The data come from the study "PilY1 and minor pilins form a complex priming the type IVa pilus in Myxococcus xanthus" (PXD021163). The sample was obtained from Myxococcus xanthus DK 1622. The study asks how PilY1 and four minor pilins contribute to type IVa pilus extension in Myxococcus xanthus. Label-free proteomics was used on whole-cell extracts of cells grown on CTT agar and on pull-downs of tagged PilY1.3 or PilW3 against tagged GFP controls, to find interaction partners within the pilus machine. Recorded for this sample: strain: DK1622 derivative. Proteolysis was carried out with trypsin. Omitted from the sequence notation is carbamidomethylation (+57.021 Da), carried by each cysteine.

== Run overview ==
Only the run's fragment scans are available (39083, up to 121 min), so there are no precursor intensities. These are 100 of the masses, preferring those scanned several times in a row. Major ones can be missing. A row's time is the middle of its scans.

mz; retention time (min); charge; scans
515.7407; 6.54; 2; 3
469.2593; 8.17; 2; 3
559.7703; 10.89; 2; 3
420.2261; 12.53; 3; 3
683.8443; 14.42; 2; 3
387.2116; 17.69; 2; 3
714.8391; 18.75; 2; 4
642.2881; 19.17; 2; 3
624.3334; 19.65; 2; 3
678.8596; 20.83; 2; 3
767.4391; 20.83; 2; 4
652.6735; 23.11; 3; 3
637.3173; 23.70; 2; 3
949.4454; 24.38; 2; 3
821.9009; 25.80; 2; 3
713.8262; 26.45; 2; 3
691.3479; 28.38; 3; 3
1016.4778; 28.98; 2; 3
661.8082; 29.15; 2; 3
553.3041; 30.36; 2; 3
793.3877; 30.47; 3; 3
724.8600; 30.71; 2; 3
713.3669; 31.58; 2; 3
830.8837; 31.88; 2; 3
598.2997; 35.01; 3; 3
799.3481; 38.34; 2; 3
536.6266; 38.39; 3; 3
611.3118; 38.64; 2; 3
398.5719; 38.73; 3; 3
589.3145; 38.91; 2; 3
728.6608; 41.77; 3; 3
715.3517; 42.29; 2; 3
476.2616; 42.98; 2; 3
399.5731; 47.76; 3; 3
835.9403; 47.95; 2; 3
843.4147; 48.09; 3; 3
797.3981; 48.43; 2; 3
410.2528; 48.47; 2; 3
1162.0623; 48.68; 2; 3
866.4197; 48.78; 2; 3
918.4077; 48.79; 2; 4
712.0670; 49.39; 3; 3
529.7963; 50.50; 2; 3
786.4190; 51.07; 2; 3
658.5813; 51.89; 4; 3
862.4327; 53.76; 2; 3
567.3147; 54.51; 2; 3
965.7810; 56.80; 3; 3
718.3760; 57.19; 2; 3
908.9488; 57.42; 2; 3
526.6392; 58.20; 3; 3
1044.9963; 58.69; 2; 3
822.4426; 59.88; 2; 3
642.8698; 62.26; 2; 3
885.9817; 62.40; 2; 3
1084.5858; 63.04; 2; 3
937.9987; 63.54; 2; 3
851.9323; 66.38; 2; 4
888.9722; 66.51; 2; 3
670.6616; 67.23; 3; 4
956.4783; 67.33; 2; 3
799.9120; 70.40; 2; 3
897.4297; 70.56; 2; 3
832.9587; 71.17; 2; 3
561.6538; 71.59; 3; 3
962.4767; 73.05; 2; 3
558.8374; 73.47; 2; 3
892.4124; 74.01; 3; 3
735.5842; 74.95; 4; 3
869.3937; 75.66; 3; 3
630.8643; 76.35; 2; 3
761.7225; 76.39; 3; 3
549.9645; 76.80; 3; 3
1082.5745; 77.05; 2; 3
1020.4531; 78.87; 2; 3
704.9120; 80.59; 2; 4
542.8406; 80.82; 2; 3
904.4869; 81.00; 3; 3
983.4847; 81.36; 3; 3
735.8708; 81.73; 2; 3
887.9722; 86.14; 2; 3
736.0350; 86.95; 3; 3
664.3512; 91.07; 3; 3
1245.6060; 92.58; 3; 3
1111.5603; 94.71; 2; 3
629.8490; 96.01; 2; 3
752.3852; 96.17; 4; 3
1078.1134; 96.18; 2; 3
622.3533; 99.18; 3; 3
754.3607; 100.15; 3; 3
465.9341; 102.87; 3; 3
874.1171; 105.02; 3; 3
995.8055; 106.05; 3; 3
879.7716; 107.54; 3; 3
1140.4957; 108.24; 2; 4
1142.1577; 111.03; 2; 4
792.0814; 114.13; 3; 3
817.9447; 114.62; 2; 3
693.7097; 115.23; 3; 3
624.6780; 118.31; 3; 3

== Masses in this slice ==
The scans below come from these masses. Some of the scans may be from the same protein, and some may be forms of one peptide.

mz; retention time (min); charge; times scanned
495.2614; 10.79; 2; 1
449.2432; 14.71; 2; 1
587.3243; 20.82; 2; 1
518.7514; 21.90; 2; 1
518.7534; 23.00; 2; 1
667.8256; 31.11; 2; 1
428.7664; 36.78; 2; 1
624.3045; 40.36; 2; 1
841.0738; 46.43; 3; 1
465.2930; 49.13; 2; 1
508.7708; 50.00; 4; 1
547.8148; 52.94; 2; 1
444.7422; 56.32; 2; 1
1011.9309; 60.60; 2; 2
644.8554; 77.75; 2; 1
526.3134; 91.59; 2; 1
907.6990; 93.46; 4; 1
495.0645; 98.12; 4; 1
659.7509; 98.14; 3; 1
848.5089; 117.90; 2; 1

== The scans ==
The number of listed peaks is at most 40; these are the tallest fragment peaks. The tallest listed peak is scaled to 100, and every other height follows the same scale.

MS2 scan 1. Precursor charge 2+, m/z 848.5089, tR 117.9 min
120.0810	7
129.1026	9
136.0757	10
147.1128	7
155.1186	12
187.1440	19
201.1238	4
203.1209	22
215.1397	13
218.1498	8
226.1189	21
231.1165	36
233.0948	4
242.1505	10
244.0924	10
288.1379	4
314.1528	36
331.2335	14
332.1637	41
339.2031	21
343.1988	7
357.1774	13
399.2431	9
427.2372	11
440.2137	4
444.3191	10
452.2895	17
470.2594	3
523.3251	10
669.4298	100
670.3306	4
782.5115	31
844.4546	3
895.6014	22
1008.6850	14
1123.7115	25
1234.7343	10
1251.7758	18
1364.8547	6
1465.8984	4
First choice: VMTIQDLLLPQILAK
Posterior probability: 0.99
Peak annotations: 669.4298 [y6] | 332.1637 [b3] | 314.1528 [b3-18] | 231.1165 [b2] | 782.5115 [y7] | 1123.7115 [y10] | 895.6014 [y8] | 203.1209 [a2] | 339.2031 [internal LPQ] | 226.1189 [internal PQ] | 187.1440 [internal TI-28] | 1251.7758 [y11] | 452.2895 [internal LLPQ] | 331.2335 [y3] | 1008.6850 [y9] | 357.1774 [internal IQD] | 215.1397 [internal TI] | 427.2372 [b4-18] | 1234.7343 [y11-17] | 244.0924 [internal QD] | 523.3251 [internal PQILA] | 242.1505 [internal IQ] | 444.3191 [y4] | 129.1026 [y1-18] | 218.1498 [y2] | 343.1988 [internal TIQ] | 147.1128 [y1] | 1364.8547 [y12] | 1465.8984 [y13] | 233.0948 [internal MT] | 670.3306 [b6-18] | 201.1238 [y2-17] | 470.2594 [internal IQDL]

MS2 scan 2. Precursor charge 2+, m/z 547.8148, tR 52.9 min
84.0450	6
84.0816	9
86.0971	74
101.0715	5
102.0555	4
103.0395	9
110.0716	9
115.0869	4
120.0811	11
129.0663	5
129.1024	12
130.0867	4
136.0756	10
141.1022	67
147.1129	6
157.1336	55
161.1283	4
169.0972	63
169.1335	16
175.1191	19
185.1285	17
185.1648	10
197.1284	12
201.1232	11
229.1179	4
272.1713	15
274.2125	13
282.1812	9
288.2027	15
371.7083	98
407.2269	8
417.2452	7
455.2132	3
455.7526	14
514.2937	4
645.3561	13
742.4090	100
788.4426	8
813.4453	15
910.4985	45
First choice: ALPAPVEELR
Posterior probability: 0.99
Peak annotations: 742.4090 [y6] | 371.7083 [y6(2+)] | 86.0971 [imm L/I] | 141.1022 [internal PA-28] | 169.0972 [internal PA] | 157.1336 [a2] | 910.4985 [y8] | 175.1191 [y1] | 185.1285 [b2] | 169.1335 [internal PV-28] | 813.4453 [y7] | 288.2027 [y2] | 455.7526 [y8(2+)] | 645.3561 [y5] | 197.1284 [internal PV] | 201.1232 [internal VE-28] | 282.1812 [b3] | 407.2269 [y7(2+)] | 417.2452 [y3] | 84.0450 [imm E-18] | 229.1179 [internal VE] | 102.0555 [imm E] | 455.2132 [internal PVEE]

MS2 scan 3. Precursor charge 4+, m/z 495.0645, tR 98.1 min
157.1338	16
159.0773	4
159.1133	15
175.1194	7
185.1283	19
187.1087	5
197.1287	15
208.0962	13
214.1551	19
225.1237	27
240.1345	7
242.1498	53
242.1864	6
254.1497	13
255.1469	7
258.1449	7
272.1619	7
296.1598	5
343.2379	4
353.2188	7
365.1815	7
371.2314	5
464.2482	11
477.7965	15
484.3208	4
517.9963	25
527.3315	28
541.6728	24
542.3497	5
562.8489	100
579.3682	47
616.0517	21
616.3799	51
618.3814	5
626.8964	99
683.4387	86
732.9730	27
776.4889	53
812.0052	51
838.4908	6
First choice: LQLASVLKAVVSQRLVPR
Posterior probability: 0.99
Peak annotations: 562.8489 [y10(2+)] | 626.8964 [y11(2+)] | 683.4387 [y12(2+)] | 242.1498 [b2] | 776.4889 [y14(2+)] | 812.0052 [y15(2+)] | 579.3682 [y16(3+)] | 527.3315 [y9(2+)] | 732.9730 [y13(2+)] | 225.1237 [b2-17] | 517.9963 [y14(3+)] | 541.6728 [y15(3+)] | 185.1283 [internal LA] | 214.1551 [a2] | 157.1338 [internal LA-28] | 477.7965 [y8(2+)] | 197.1287 [internal VP] | 159.1133 [internal SV-28] | 254.1497 [internal LAS-18] | 240.1345 [internal ASV-18] | 272.1619 [internal LAS] | 258.1449 [internal ASV] | 255.1469 [y2-17] | 175.1194 [y1] | 242.1864 [internal LK] | 838.4908 [y7-17] | 187.1087 [internal SV] | 618.3814 [y11-17(2+)] | 371.2314 [internal LASV] | 159.0773 [internal AS] | 484.3208 [y4]

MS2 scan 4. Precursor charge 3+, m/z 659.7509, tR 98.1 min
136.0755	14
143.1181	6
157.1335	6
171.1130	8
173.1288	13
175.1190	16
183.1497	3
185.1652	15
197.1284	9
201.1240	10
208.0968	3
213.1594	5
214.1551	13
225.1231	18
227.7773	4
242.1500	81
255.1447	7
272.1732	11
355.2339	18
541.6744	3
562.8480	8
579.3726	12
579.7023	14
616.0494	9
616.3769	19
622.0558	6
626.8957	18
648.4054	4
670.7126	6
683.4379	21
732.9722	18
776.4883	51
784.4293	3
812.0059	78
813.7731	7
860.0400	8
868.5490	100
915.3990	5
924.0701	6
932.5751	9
Same neutral mass as scan 3, at another charge and at about the same time. Shared peaks include scan 3's y10(2+), y11(2+), y12(2+), y13(2+), y14(2+), y15(2+), y15(3+) and y16(3+).
First choice: LQLASVLKAVVSQRLVPR
Posterior probability: 0.99
Peak annotations: 868.5490 [y16(2+)] | 242.1500 [b2] | 812.0059 [y15(2+)] | 776.4883 [y14(2+)] | 683.4379 [y12(2+)] | 225.1231 [b2-17] | 626.8957 [y11(2+)] | 355.2339 [b3] | 732.9722 [y13(2+)] | 175.1190 [y1] | 185.1652 [internal VL-28] | 579.7023 [y16(3+) iso1] | 214.1551 [a2] | 579.3726 [y16(3+)] | 272.1732 [y2] | 197.1284 [internal VP] | 932.5751 [y17(2+)] | 860.0400 [y16-17(2+)] | 562.8480 [y10(2+)] | 171.1130 [internal AV] | 255.1447 [y2-17] | 143.1181 [internal AV-28] | 924.0701 [y17-17(2+)] | 622.0558 [y17(3+)] | 213.1594 [internal VL] | 541.6744 [y15(3+)]

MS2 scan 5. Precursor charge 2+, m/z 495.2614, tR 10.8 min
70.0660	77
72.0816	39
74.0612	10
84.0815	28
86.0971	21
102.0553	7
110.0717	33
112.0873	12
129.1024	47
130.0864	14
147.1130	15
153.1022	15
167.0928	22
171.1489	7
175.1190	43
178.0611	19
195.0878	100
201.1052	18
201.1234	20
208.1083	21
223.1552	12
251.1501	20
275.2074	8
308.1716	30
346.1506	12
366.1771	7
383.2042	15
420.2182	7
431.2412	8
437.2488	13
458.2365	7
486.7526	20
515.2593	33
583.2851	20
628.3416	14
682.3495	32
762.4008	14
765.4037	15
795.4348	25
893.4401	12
First choice: GHIVYGTSR
Posterior probability: 0.99
Peak annotations: 195.0878 [b2] | 175.1190 [y1] | 72.0816 [imm V] | 110.0717 [imm H] | 682.3495 [y6] | 308.1716 [b3] | 795.4348 [y7] | 167.0928 [a2] | 86.0971 [imm L/I] | 486.7526 [precursor-17(2+)] | 251.1501 [internal HI] | 583.2851 [y5] | 223.1552 [internal HI-28] | 112.0873 [imm R-17] | 74.0612 [imm T] | 458.2365 [y8-17(2+)] | 420.2182 [y4]

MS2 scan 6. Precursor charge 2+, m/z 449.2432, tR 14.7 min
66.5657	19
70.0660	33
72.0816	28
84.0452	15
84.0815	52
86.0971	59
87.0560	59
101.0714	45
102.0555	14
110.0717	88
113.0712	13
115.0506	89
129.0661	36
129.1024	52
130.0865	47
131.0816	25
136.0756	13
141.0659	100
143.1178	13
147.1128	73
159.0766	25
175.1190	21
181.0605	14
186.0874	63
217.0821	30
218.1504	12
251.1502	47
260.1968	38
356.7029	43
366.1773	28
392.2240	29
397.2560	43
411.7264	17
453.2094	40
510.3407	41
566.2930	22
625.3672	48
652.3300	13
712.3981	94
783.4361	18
First choice: GGASDIHLK
Posterior probability: 0.99
Peak annotations: 141.0659 [internal AS-18] | 712.3981 [y6] | 115.0506 [b2] | 110.0717 [imm H] | 147.1128 [y1] | 186.0874 [b3] | 86.0971 [imm L/I] | 87.0560 [a2] | 84.0815 [imm K-17] | 129.1024 [y1-18] | 625.3672 [y5] | 251.1502 [internal IH] | 130.0865 [y1-17] | 101.0714 [internal GA-28] | 356.7029 [y6(2+)] | 397.2560 [y3] | 510.3407 [y4] | 453.2094 [internal SDIH] | 260.1968 [y2] | 129.0661 [internal GA] | 392.2240 [y7(2+)] | 366.1773 [internal DIH] | 159.0766 [internal AS] | 131.0816 [internal AS-28] | 783.4361 [y7] | 411.7264 [y8-18(2+)]

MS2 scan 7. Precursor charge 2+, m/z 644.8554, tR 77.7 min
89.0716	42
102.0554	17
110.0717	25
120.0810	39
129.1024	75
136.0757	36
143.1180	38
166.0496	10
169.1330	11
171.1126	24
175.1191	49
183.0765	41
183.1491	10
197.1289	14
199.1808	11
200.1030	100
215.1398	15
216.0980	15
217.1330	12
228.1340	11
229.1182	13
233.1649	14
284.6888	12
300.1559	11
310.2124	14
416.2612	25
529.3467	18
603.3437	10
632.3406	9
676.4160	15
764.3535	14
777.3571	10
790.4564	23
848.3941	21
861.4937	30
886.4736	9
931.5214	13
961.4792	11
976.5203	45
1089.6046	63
First choice: AQLDANFLGALR
Posterior probability: 0.99
Peak annotations: 200.1030 [b2] | 1089.6046 [y10] | 175.1191 [y1] | 976.5203 [y9] | 183.0765 [b2-17] | 120.0810 [imm F] | 143.1180 [internal LG-28] | 861.4937 [y8] | 416.2612 [y4] | 171.1126 [internal LG] | 790.4564 [y7] | 529.3467 [y5] | 676.4160 [y6] | 229.1182 [internal LD] | 300.1559 [internal LDA]

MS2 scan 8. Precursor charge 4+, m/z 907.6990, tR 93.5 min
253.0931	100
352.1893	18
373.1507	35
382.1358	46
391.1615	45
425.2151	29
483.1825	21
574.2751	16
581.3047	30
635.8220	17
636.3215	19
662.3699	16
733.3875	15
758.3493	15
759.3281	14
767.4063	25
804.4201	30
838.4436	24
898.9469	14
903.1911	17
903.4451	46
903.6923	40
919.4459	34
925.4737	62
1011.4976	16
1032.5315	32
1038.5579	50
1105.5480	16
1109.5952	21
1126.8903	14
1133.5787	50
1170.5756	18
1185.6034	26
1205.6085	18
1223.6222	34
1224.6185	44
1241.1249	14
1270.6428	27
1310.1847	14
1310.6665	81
First choice: DHETIETALHAAETGHLVMSTLHTLDATETINR
Posterior probability: 0.90
Peak annotations: 253.0931 [b2] | 1133.5787 [y10] | 903.4451 [precursor-17(4+)] | 382.1358 [b3] | 903.6923 [precursor-17(4+) iso1] | 919.4459 [y8] | 1032.5315 [y9] | 804.4201 [y7] | 1270.6428 [y11] | 483.1825 [b4] | 636.3215 [y11(2+) iso1] | 1205.6085 [y22(2+)] | 1170.5756 [b22-18(2+)] | 903.1911 [precursor-18(4+)] | 635.8220 [y11(2+)] | 574.2751 [b10(2+)] | 733.3875 [y6] | 1241.1249 [y23(2+)]
Probably mixed in: EFNISNALSASVGVSYR, charge 2, m/z 907.46; its peaks: 391.1615 [b3] | 425.2151 [y3] | 581.3047 [y5] | 767.4063 [y7] | 838.4436 [y8] | 925.4737 [y9] | 1038.5579 [y10] | 1109.5952 [y11] | 1310.6665 [y13]

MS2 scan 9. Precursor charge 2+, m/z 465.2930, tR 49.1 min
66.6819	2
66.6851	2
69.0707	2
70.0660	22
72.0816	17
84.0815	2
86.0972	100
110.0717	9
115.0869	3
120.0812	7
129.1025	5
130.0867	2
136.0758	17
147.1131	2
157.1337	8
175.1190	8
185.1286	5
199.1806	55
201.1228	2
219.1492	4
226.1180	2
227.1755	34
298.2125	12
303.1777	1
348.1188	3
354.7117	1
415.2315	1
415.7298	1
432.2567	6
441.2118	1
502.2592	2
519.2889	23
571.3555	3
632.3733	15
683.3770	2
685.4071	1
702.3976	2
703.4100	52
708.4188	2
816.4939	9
First choice: ILAISGSLR
Posterior probability: 0.99
Peak annotations: 86.0972 [imm L/I] | 199.1806 [a2] | 703.4100 [y7] | 227.1755 [b2] | 519.2889 [y5] | 632.3733 [y6] | 298.2125 [b3] | 816.4939 [y8] | 175.1190 [y1] | 157.1337 [internal LA-28] | 432.2567 [y4] | 185.1286 [internal LA] | 201.1228 [internal IS] | 502.2592 [y5-17] | 415.2315 [y4-17]

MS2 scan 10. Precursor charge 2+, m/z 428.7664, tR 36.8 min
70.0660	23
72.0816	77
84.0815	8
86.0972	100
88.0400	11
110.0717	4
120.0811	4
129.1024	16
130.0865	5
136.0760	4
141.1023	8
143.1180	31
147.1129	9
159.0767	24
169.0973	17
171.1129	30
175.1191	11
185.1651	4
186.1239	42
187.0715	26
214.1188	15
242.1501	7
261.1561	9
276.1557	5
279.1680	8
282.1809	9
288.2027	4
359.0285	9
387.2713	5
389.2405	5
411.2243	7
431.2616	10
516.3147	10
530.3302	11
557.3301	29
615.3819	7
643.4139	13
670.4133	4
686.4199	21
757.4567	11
First choice: VAAVEVLR
Posterior probability: 0.99
Peak annotations: 86.0972 [imm L/I] | 72.0816 [imm V] | 143.1180 [a2] | 171.1129 [b2] | 686.4199 [y6] | 175.1191 [y1] | 757.4567 [y7] | 516.3147 [y4] | 615.3819 [y5] | 242.1501 [b3] | 387.2713 [y3] | 288.2027 [y2]

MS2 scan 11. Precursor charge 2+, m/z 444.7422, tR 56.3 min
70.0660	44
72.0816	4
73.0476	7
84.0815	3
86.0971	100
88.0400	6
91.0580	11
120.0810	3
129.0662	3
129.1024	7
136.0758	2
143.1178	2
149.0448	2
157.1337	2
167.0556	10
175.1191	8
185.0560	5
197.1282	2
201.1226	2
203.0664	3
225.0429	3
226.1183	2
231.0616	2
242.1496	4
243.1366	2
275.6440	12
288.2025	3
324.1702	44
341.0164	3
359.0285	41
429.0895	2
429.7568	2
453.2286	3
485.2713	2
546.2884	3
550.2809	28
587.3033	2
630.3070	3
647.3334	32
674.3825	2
First choice: AGLPPMFR
Posterior probability: 0.99
Peak annotations: 86.0971 [imm L/I] | 70.0660 [imm P] | 324.1702 [y5(2+)] | 647.3334 [y5] | 550.2809 [y4] | 275.6440 [y4(2+)] | 175.1191 [y1] | 242.1496 [b3] | 120.0810 [imm F] | 453.2286 [y3] | 129.0662 [b2] | 630.3070 [y5-17]

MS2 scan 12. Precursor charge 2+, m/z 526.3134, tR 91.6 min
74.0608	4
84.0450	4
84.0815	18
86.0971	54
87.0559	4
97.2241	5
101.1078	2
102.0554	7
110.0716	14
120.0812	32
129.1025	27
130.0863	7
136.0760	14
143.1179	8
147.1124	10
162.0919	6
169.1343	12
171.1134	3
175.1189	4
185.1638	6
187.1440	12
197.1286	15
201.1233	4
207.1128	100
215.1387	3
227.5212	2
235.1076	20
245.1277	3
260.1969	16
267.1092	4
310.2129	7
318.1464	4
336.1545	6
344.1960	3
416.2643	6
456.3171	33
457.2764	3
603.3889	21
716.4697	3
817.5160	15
First choice: SFTLFPVLK
Posterior probability: 0.99
Peak annotations: 207.1128 [a2] | 86.0971 [imm L/I] | 456.3171 [y4] | 120.0812 [imm F] | 129.1025 [y1-18] | 603.3889 [y5] | 235.1076 [b2] | 84.0815 [imm K-17] | 260.1969 [y2] | 817.5160 [y7] | 197.1286 [internal PV] | 169.1343 [internal PV-28] | 187.1440 [internal TL-28] | 147.1124 [y1] | 130.0863 [y1-17] | 310.2129 [internal PVL] | 336.1545 [b3] | 318.1464 [b3-18] | 74.0608 [imm T] | 215.1387 [internal TL] | 716.4697 [y6] | 245.1277 [internal FP] | 344.1960 [internal FPV] | 101.1078 [imm K]

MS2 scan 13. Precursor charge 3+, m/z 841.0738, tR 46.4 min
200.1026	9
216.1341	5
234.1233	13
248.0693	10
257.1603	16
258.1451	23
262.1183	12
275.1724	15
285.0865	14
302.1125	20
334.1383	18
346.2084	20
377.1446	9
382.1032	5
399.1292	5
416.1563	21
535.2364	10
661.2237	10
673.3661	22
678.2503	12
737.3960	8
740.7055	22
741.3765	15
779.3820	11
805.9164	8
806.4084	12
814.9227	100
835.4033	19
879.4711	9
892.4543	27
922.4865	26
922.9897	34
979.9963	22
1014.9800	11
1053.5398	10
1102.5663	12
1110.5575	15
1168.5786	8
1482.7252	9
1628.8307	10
First choice: WDNFDSKPGESRPIPGSSAFAQK
Posterior probability: 0.90
Peak annotations: 814.9227 [y16(2+)] | 922.9897 [y18(2+) iso1] | 892.4543 [y9] | 922.4865 [y18(2+)] | 258.1451 [y2-17] | 740.7055 [y21(3+)] | 673.3661 [y13(2+)] | 979.9963 [y19(2+)] | 416.1563 [b3] | 346.2084 [y3] | 302.1125 [b2] | 835.4033 [precursor-17(3+)] | 257.1603 [y2-18] | 275.1724 [y2] | 1110.5575 [y21(2+)] | 234.1233 [internal NF-28] | 678.2503 [b5] | 806.4084 [y16-17(2+)] | 262.1183 [internal NF] | 1014.9800 [b19(2+)] | 1628.8307 [y16] | 1053.5398 [y20(2+)] | 661.2237 [b5-17] | 377.1446 [internal DNF] | 200.1026 [internal AQ] | 805.9164 [y16-18(2+)] | 399.1292 [b3-17] | 216.1341 [internal SK]

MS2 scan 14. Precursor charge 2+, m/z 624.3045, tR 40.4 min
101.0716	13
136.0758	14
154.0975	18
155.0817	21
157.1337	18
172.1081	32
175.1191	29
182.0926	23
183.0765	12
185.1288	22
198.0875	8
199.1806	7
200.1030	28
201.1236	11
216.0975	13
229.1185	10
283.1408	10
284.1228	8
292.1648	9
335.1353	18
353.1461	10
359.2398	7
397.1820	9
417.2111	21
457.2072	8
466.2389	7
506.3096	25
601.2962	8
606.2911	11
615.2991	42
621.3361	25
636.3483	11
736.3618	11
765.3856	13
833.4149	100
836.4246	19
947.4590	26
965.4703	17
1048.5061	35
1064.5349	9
First choice: QATNPDDFALR
Posterior probability: 0.99
Peak annotations: 833.4149 [y7] | 615.2991 [precursor-18(2+)] | 1048.5061 [y9] | 172.1081 [a2] | 175.1191 [y1] | 200.1030 [b2] | 947.4590 [y8] | 621.3361 [y5] | 506.3096 [y4] | 182.0926 [b2-18] | 417.2111 [y7(2+)] | 216.0975 [internal TN] | 101.0716 [a1] | 183.0765 [b2-17] | 736.3618 [y6] | 283.1408 [b3-18] | 397.1820 [b4-18] | 198.0875 [internal TN-18] | 284.1228 [b3-17] | 359.2398 [y3]
Probably mixed in: ALVEAEAVYQR, charge 2, m/z 624.83; its peaks: 185.1288 [b2] | 466.2389 [y3] | 636.3483 [y5] | 765.3856 [y6] | 836.4246 [y7] | 965.4703 [y8] | 1064.5349 [y9]

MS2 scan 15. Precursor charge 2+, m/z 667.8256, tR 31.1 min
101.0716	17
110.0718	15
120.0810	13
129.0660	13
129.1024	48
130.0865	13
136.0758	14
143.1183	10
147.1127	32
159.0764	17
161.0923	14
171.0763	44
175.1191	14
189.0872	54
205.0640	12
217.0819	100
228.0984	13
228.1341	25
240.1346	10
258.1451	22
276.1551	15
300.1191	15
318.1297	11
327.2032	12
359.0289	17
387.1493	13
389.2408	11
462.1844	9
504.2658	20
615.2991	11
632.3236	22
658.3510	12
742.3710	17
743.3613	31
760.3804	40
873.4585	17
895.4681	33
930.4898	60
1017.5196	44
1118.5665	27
First choice: TDTSGIQQDLEK
Posterior probability: 0.99
Peak annotations: 217.0819 [b2] | 930.4898 [y8] | 189.0872 [a2] | 129.1024 [y1-18] | 1017.5196 [y9] | 760.3804 [y6] | 147.1127 [y1] | 743.3613 [y6-17] | 1118.5665 [y10] | 258.1451 [y2-18] | 632.3236 [y5] | 504.2658 [y4] | 742.3710 [y6-18] | 101.0716 [imm Q] | 873.4585 [y7] | 300.1191 [b3-18] | 276.1551 [y2] | 130.0865 [y1-17] | 387.1493 [b4-18] | 389.2408 [y3] | 318.1297 [b3] | 615.2991 [y5-17] | 462.1844 [b5]

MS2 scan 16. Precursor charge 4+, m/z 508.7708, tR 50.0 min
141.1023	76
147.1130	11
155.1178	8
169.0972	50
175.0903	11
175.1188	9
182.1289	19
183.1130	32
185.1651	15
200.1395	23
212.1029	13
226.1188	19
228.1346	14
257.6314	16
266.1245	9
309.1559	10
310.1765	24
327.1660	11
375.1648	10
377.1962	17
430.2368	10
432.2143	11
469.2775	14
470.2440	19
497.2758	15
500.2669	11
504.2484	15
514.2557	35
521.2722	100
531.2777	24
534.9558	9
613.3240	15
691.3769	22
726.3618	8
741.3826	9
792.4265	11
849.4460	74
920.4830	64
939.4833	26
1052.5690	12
First choice: QVMASVGAHVLPTQVHMAR
Posterior probability: 0.99
Peak annotations: 514.2557 [y4] | 939.4833 [y8] | 200.1395 [a2] | 470.2440 [y8(2+)] | 377.1962 [y3] | 257.6314 [y4(2+)] | 613.3240 [y5] | 228.1346 [b2] | 1052.5690 [y9] | 432.2143 [b9-18(2+)] | 327.1660 [internal PTQ] | 309.1559 [internal PTQ-18] | 430.2368 [y11(3+)] | 266.1245 [internal GAH] | 175.1188 [y1] | 741.3826 [y6] | 534.9558 [y15(3+)] | 726.3618 [b8-18]

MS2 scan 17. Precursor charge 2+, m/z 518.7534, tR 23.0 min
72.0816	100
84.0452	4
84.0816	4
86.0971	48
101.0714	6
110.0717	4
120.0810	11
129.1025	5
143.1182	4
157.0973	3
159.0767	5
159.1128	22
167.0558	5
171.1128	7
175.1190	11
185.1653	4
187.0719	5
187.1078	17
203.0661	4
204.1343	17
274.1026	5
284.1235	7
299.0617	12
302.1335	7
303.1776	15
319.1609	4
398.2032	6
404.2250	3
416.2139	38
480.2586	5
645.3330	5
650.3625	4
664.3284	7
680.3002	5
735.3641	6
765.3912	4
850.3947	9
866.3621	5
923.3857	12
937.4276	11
First choice: VSDAFTPDGK
Posterior probability: 0.99
Peak annotations: 72.0816 [imm V] | 416.2139 [y4] | 159.1128 [a2] | 204.1343 [y2] | 187.1078 [b2] | 120.0810 [imm F] | 937.4276 [y9] | 850.3947 [y8] | 664.3284 [y6] | 302.1335 [b3] | 284.1235 [b3-18] | 398.2032 [y4-18] | 735.3641 [y7] | 129.1025 [y1-18] | 274.1026 [internal SDA] | 159.0767 [internal DA-28] | 187.0719 [internal DA] | 84.0816 [imm K-17] | 203.0661 [internal SD] | 319.1609 [y3]

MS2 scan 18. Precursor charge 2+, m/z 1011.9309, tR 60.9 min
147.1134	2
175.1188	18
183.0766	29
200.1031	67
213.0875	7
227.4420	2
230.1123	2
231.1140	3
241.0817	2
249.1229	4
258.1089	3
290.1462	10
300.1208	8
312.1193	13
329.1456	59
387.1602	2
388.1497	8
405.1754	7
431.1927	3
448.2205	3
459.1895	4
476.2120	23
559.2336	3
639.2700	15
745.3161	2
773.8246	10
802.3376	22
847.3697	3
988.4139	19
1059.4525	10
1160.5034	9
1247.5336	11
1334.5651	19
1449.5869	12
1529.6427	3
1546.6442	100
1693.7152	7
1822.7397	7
First choice: unidentified

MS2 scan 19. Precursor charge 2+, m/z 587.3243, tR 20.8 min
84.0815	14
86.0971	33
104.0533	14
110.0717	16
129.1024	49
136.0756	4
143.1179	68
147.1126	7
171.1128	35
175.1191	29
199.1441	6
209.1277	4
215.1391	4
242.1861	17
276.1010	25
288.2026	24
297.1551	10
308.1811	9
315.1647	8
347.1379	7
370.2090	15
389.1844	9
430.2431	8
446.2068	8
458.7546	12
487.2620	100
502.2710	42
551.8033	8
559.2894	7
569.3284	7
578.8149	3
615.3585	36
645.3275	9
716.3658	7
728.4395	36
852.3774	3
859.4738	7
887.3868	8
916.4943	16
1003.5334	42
First choice: AVSGMLKPSAGR
Posterior probability: 0.99
Peak annotations: 487.2620 [y5] | 143.1179 [a2] | 1003.5334 [y10] | 502.2710 [y10(2+)] | 615.3585 [y6] | 728.4395 [y7] | 171.1128 [b2] | 86.0971 [imm L/I] | 175.1191 [y1] | 276.1010 [internal SGM] | 242.1861 [internal LK] | 916.4943 [y9] | 104.0533 [imm M] | 84.0815 [imm K-17] | 458.7546 [y9(2+)] | 297.1551 [b4-18] | 389.1844 [internal SGML] | 308.1811 [y6(2+)] | 315.1647 [b4] | 551.8033 [y11(2+)] | 430.2431 [y8(2+)] | 446.2068 [b5] | 559.2894 [b6] | 859.4738 [y8] | 578.8149 [precursor-17(2+)]

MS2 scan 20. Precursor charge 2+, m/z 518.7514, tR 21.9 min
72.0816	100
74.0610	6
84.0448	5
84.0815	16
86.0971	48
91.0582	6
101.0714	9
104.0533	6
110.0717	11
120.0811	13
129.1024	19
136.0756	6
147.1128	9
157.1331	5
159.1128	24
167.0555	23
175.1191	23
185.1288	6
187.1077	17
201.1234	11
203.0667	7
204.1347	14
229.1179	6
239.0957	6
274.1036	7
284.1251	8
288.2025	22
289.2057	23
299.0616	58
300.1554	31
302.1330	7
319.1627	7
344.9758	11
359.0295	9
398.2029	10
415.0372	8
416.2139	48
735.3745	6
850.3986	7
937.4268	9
Same precursor as scan 17. Shared peaks include scan 17's b2, b3, y2, y3, y4, y7, y8 and y9.
First choice: VSDAFTPDGK
Posterior probability: 0.99
Peak annotations: 72.0816 [imm V] | 416.2139 [y4] | 159.1128 [a2] | 129.1024 [y1-18] | 187.1077 [b2] | 84.0815 [imm K-17] | 204.1347 [y2] | 120.0811 [imm F] | 398.2029 [y4-18] | 937.4268 [y9] | 147.1128 [y1] | 284.1251 [b3-18] | 319.1627 [y3] | 302.1330 [b3] | 274.1036 [internal SDA] | 850.3986 [y8] | 203.0667 [internal SD] | 74.0610 [imm T] | 735.3745 [y7]

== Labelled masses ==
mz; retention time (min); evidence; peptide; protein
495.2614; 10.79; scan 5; GHIVYGTSR; Oxidoreductase, short chain dehydrogenase/reductase family (Q1DE83)
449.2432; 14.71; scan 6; GGASDIHLK; pilT
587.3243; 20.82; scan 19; AVSGMLKPSAGR; Branched-chain amino acid ABC transporter, ATP-binding protein (Q1CXU5)
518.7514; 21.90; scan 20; VSDAFTPDGK; NADPH-dependent FMN reductase (Q1CYA2)
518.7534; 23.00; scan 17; VSDAFTPDGK; NADPH-dependent FMN reductase (Q1CYA2)
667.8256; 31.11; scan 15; TDTSGIQQDLEK; Branched-chain amino acid ABC transporter, ATP-binding protein (Q1CXU5)
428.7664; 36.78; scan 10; VAAVEVLR; pilT
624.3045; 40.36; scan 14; QATNPDDFALR; pilT
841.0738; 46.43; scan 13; WDNFDSKPGESRPIPGSSAFAQK; pilT
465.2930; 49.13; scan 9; ILAISGSLR; NADPH-dependent FMN reductase (Q1CYA2)
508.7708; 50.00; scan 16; QVMASVGAHVLPTQVHMAR; NADPH-dependent FMN reductase (Q1CYA2)
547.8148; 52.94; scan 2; ALPAPVEELR; NADPH-dependent FMN reductase (Q1CYA2)
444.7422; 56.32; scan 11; AGLPPMFR; pilT
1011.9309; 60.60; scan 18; unassigned; -
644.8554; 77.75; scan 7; AQLDANFLGALR; Oxidoreductase, short chain dehydrogenase/reductase family (Q1DE83)
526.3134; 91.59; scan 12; SFTLFPVLK; Branched-chain amino acid ABC transporter, ATP-binding protein (Q1CXU5)
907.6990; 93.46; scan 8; DHETIETALHAAETGHLVMSTLHTLDATETINR; pilT
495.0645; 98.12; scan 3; LQLASVLKAVVSQRLVPR; pilT
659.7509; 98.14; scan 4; LQLASVLKAVVSQRLVPR; pilT
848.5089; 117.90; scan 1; VMTIQDLLLPQILAK; pilT

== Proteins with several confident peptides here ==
- Scans 1, 3, 4, 6, 8, 10, 11, 13 and 14: 8 peptides of Twitching mobility protein (pilT, Q1DAU3). These scans cover residues 36-52, 127-141, 231-263, 278-295, 302-309, 364-374 and 386-408 of its 491 residues.
- Scans 2, 9, 16, 17 and 20: 4 peptides of NADPH-dependent FMN reductase (MXAN_6498, Q1CYA2). These scans cover residues 6-14, 58-67 and 132-160 of its 183 residues.
- Scans 5 and 7: 2 peptides of Oxidoreductase, short chain dehydrogenase/reductase family (MXAN_0774, Q1DE83). These scans cover residues 30-38 and 100-111 of its 275 residues.
- Scans 12, 15 and 19: 3 peptides of Branched-chain amino acid ABC transporter, ATP-binding protein (MXAN_6661, Q1CXU5). These scans cover residues 58-69 and 117-137 of its 246 residues.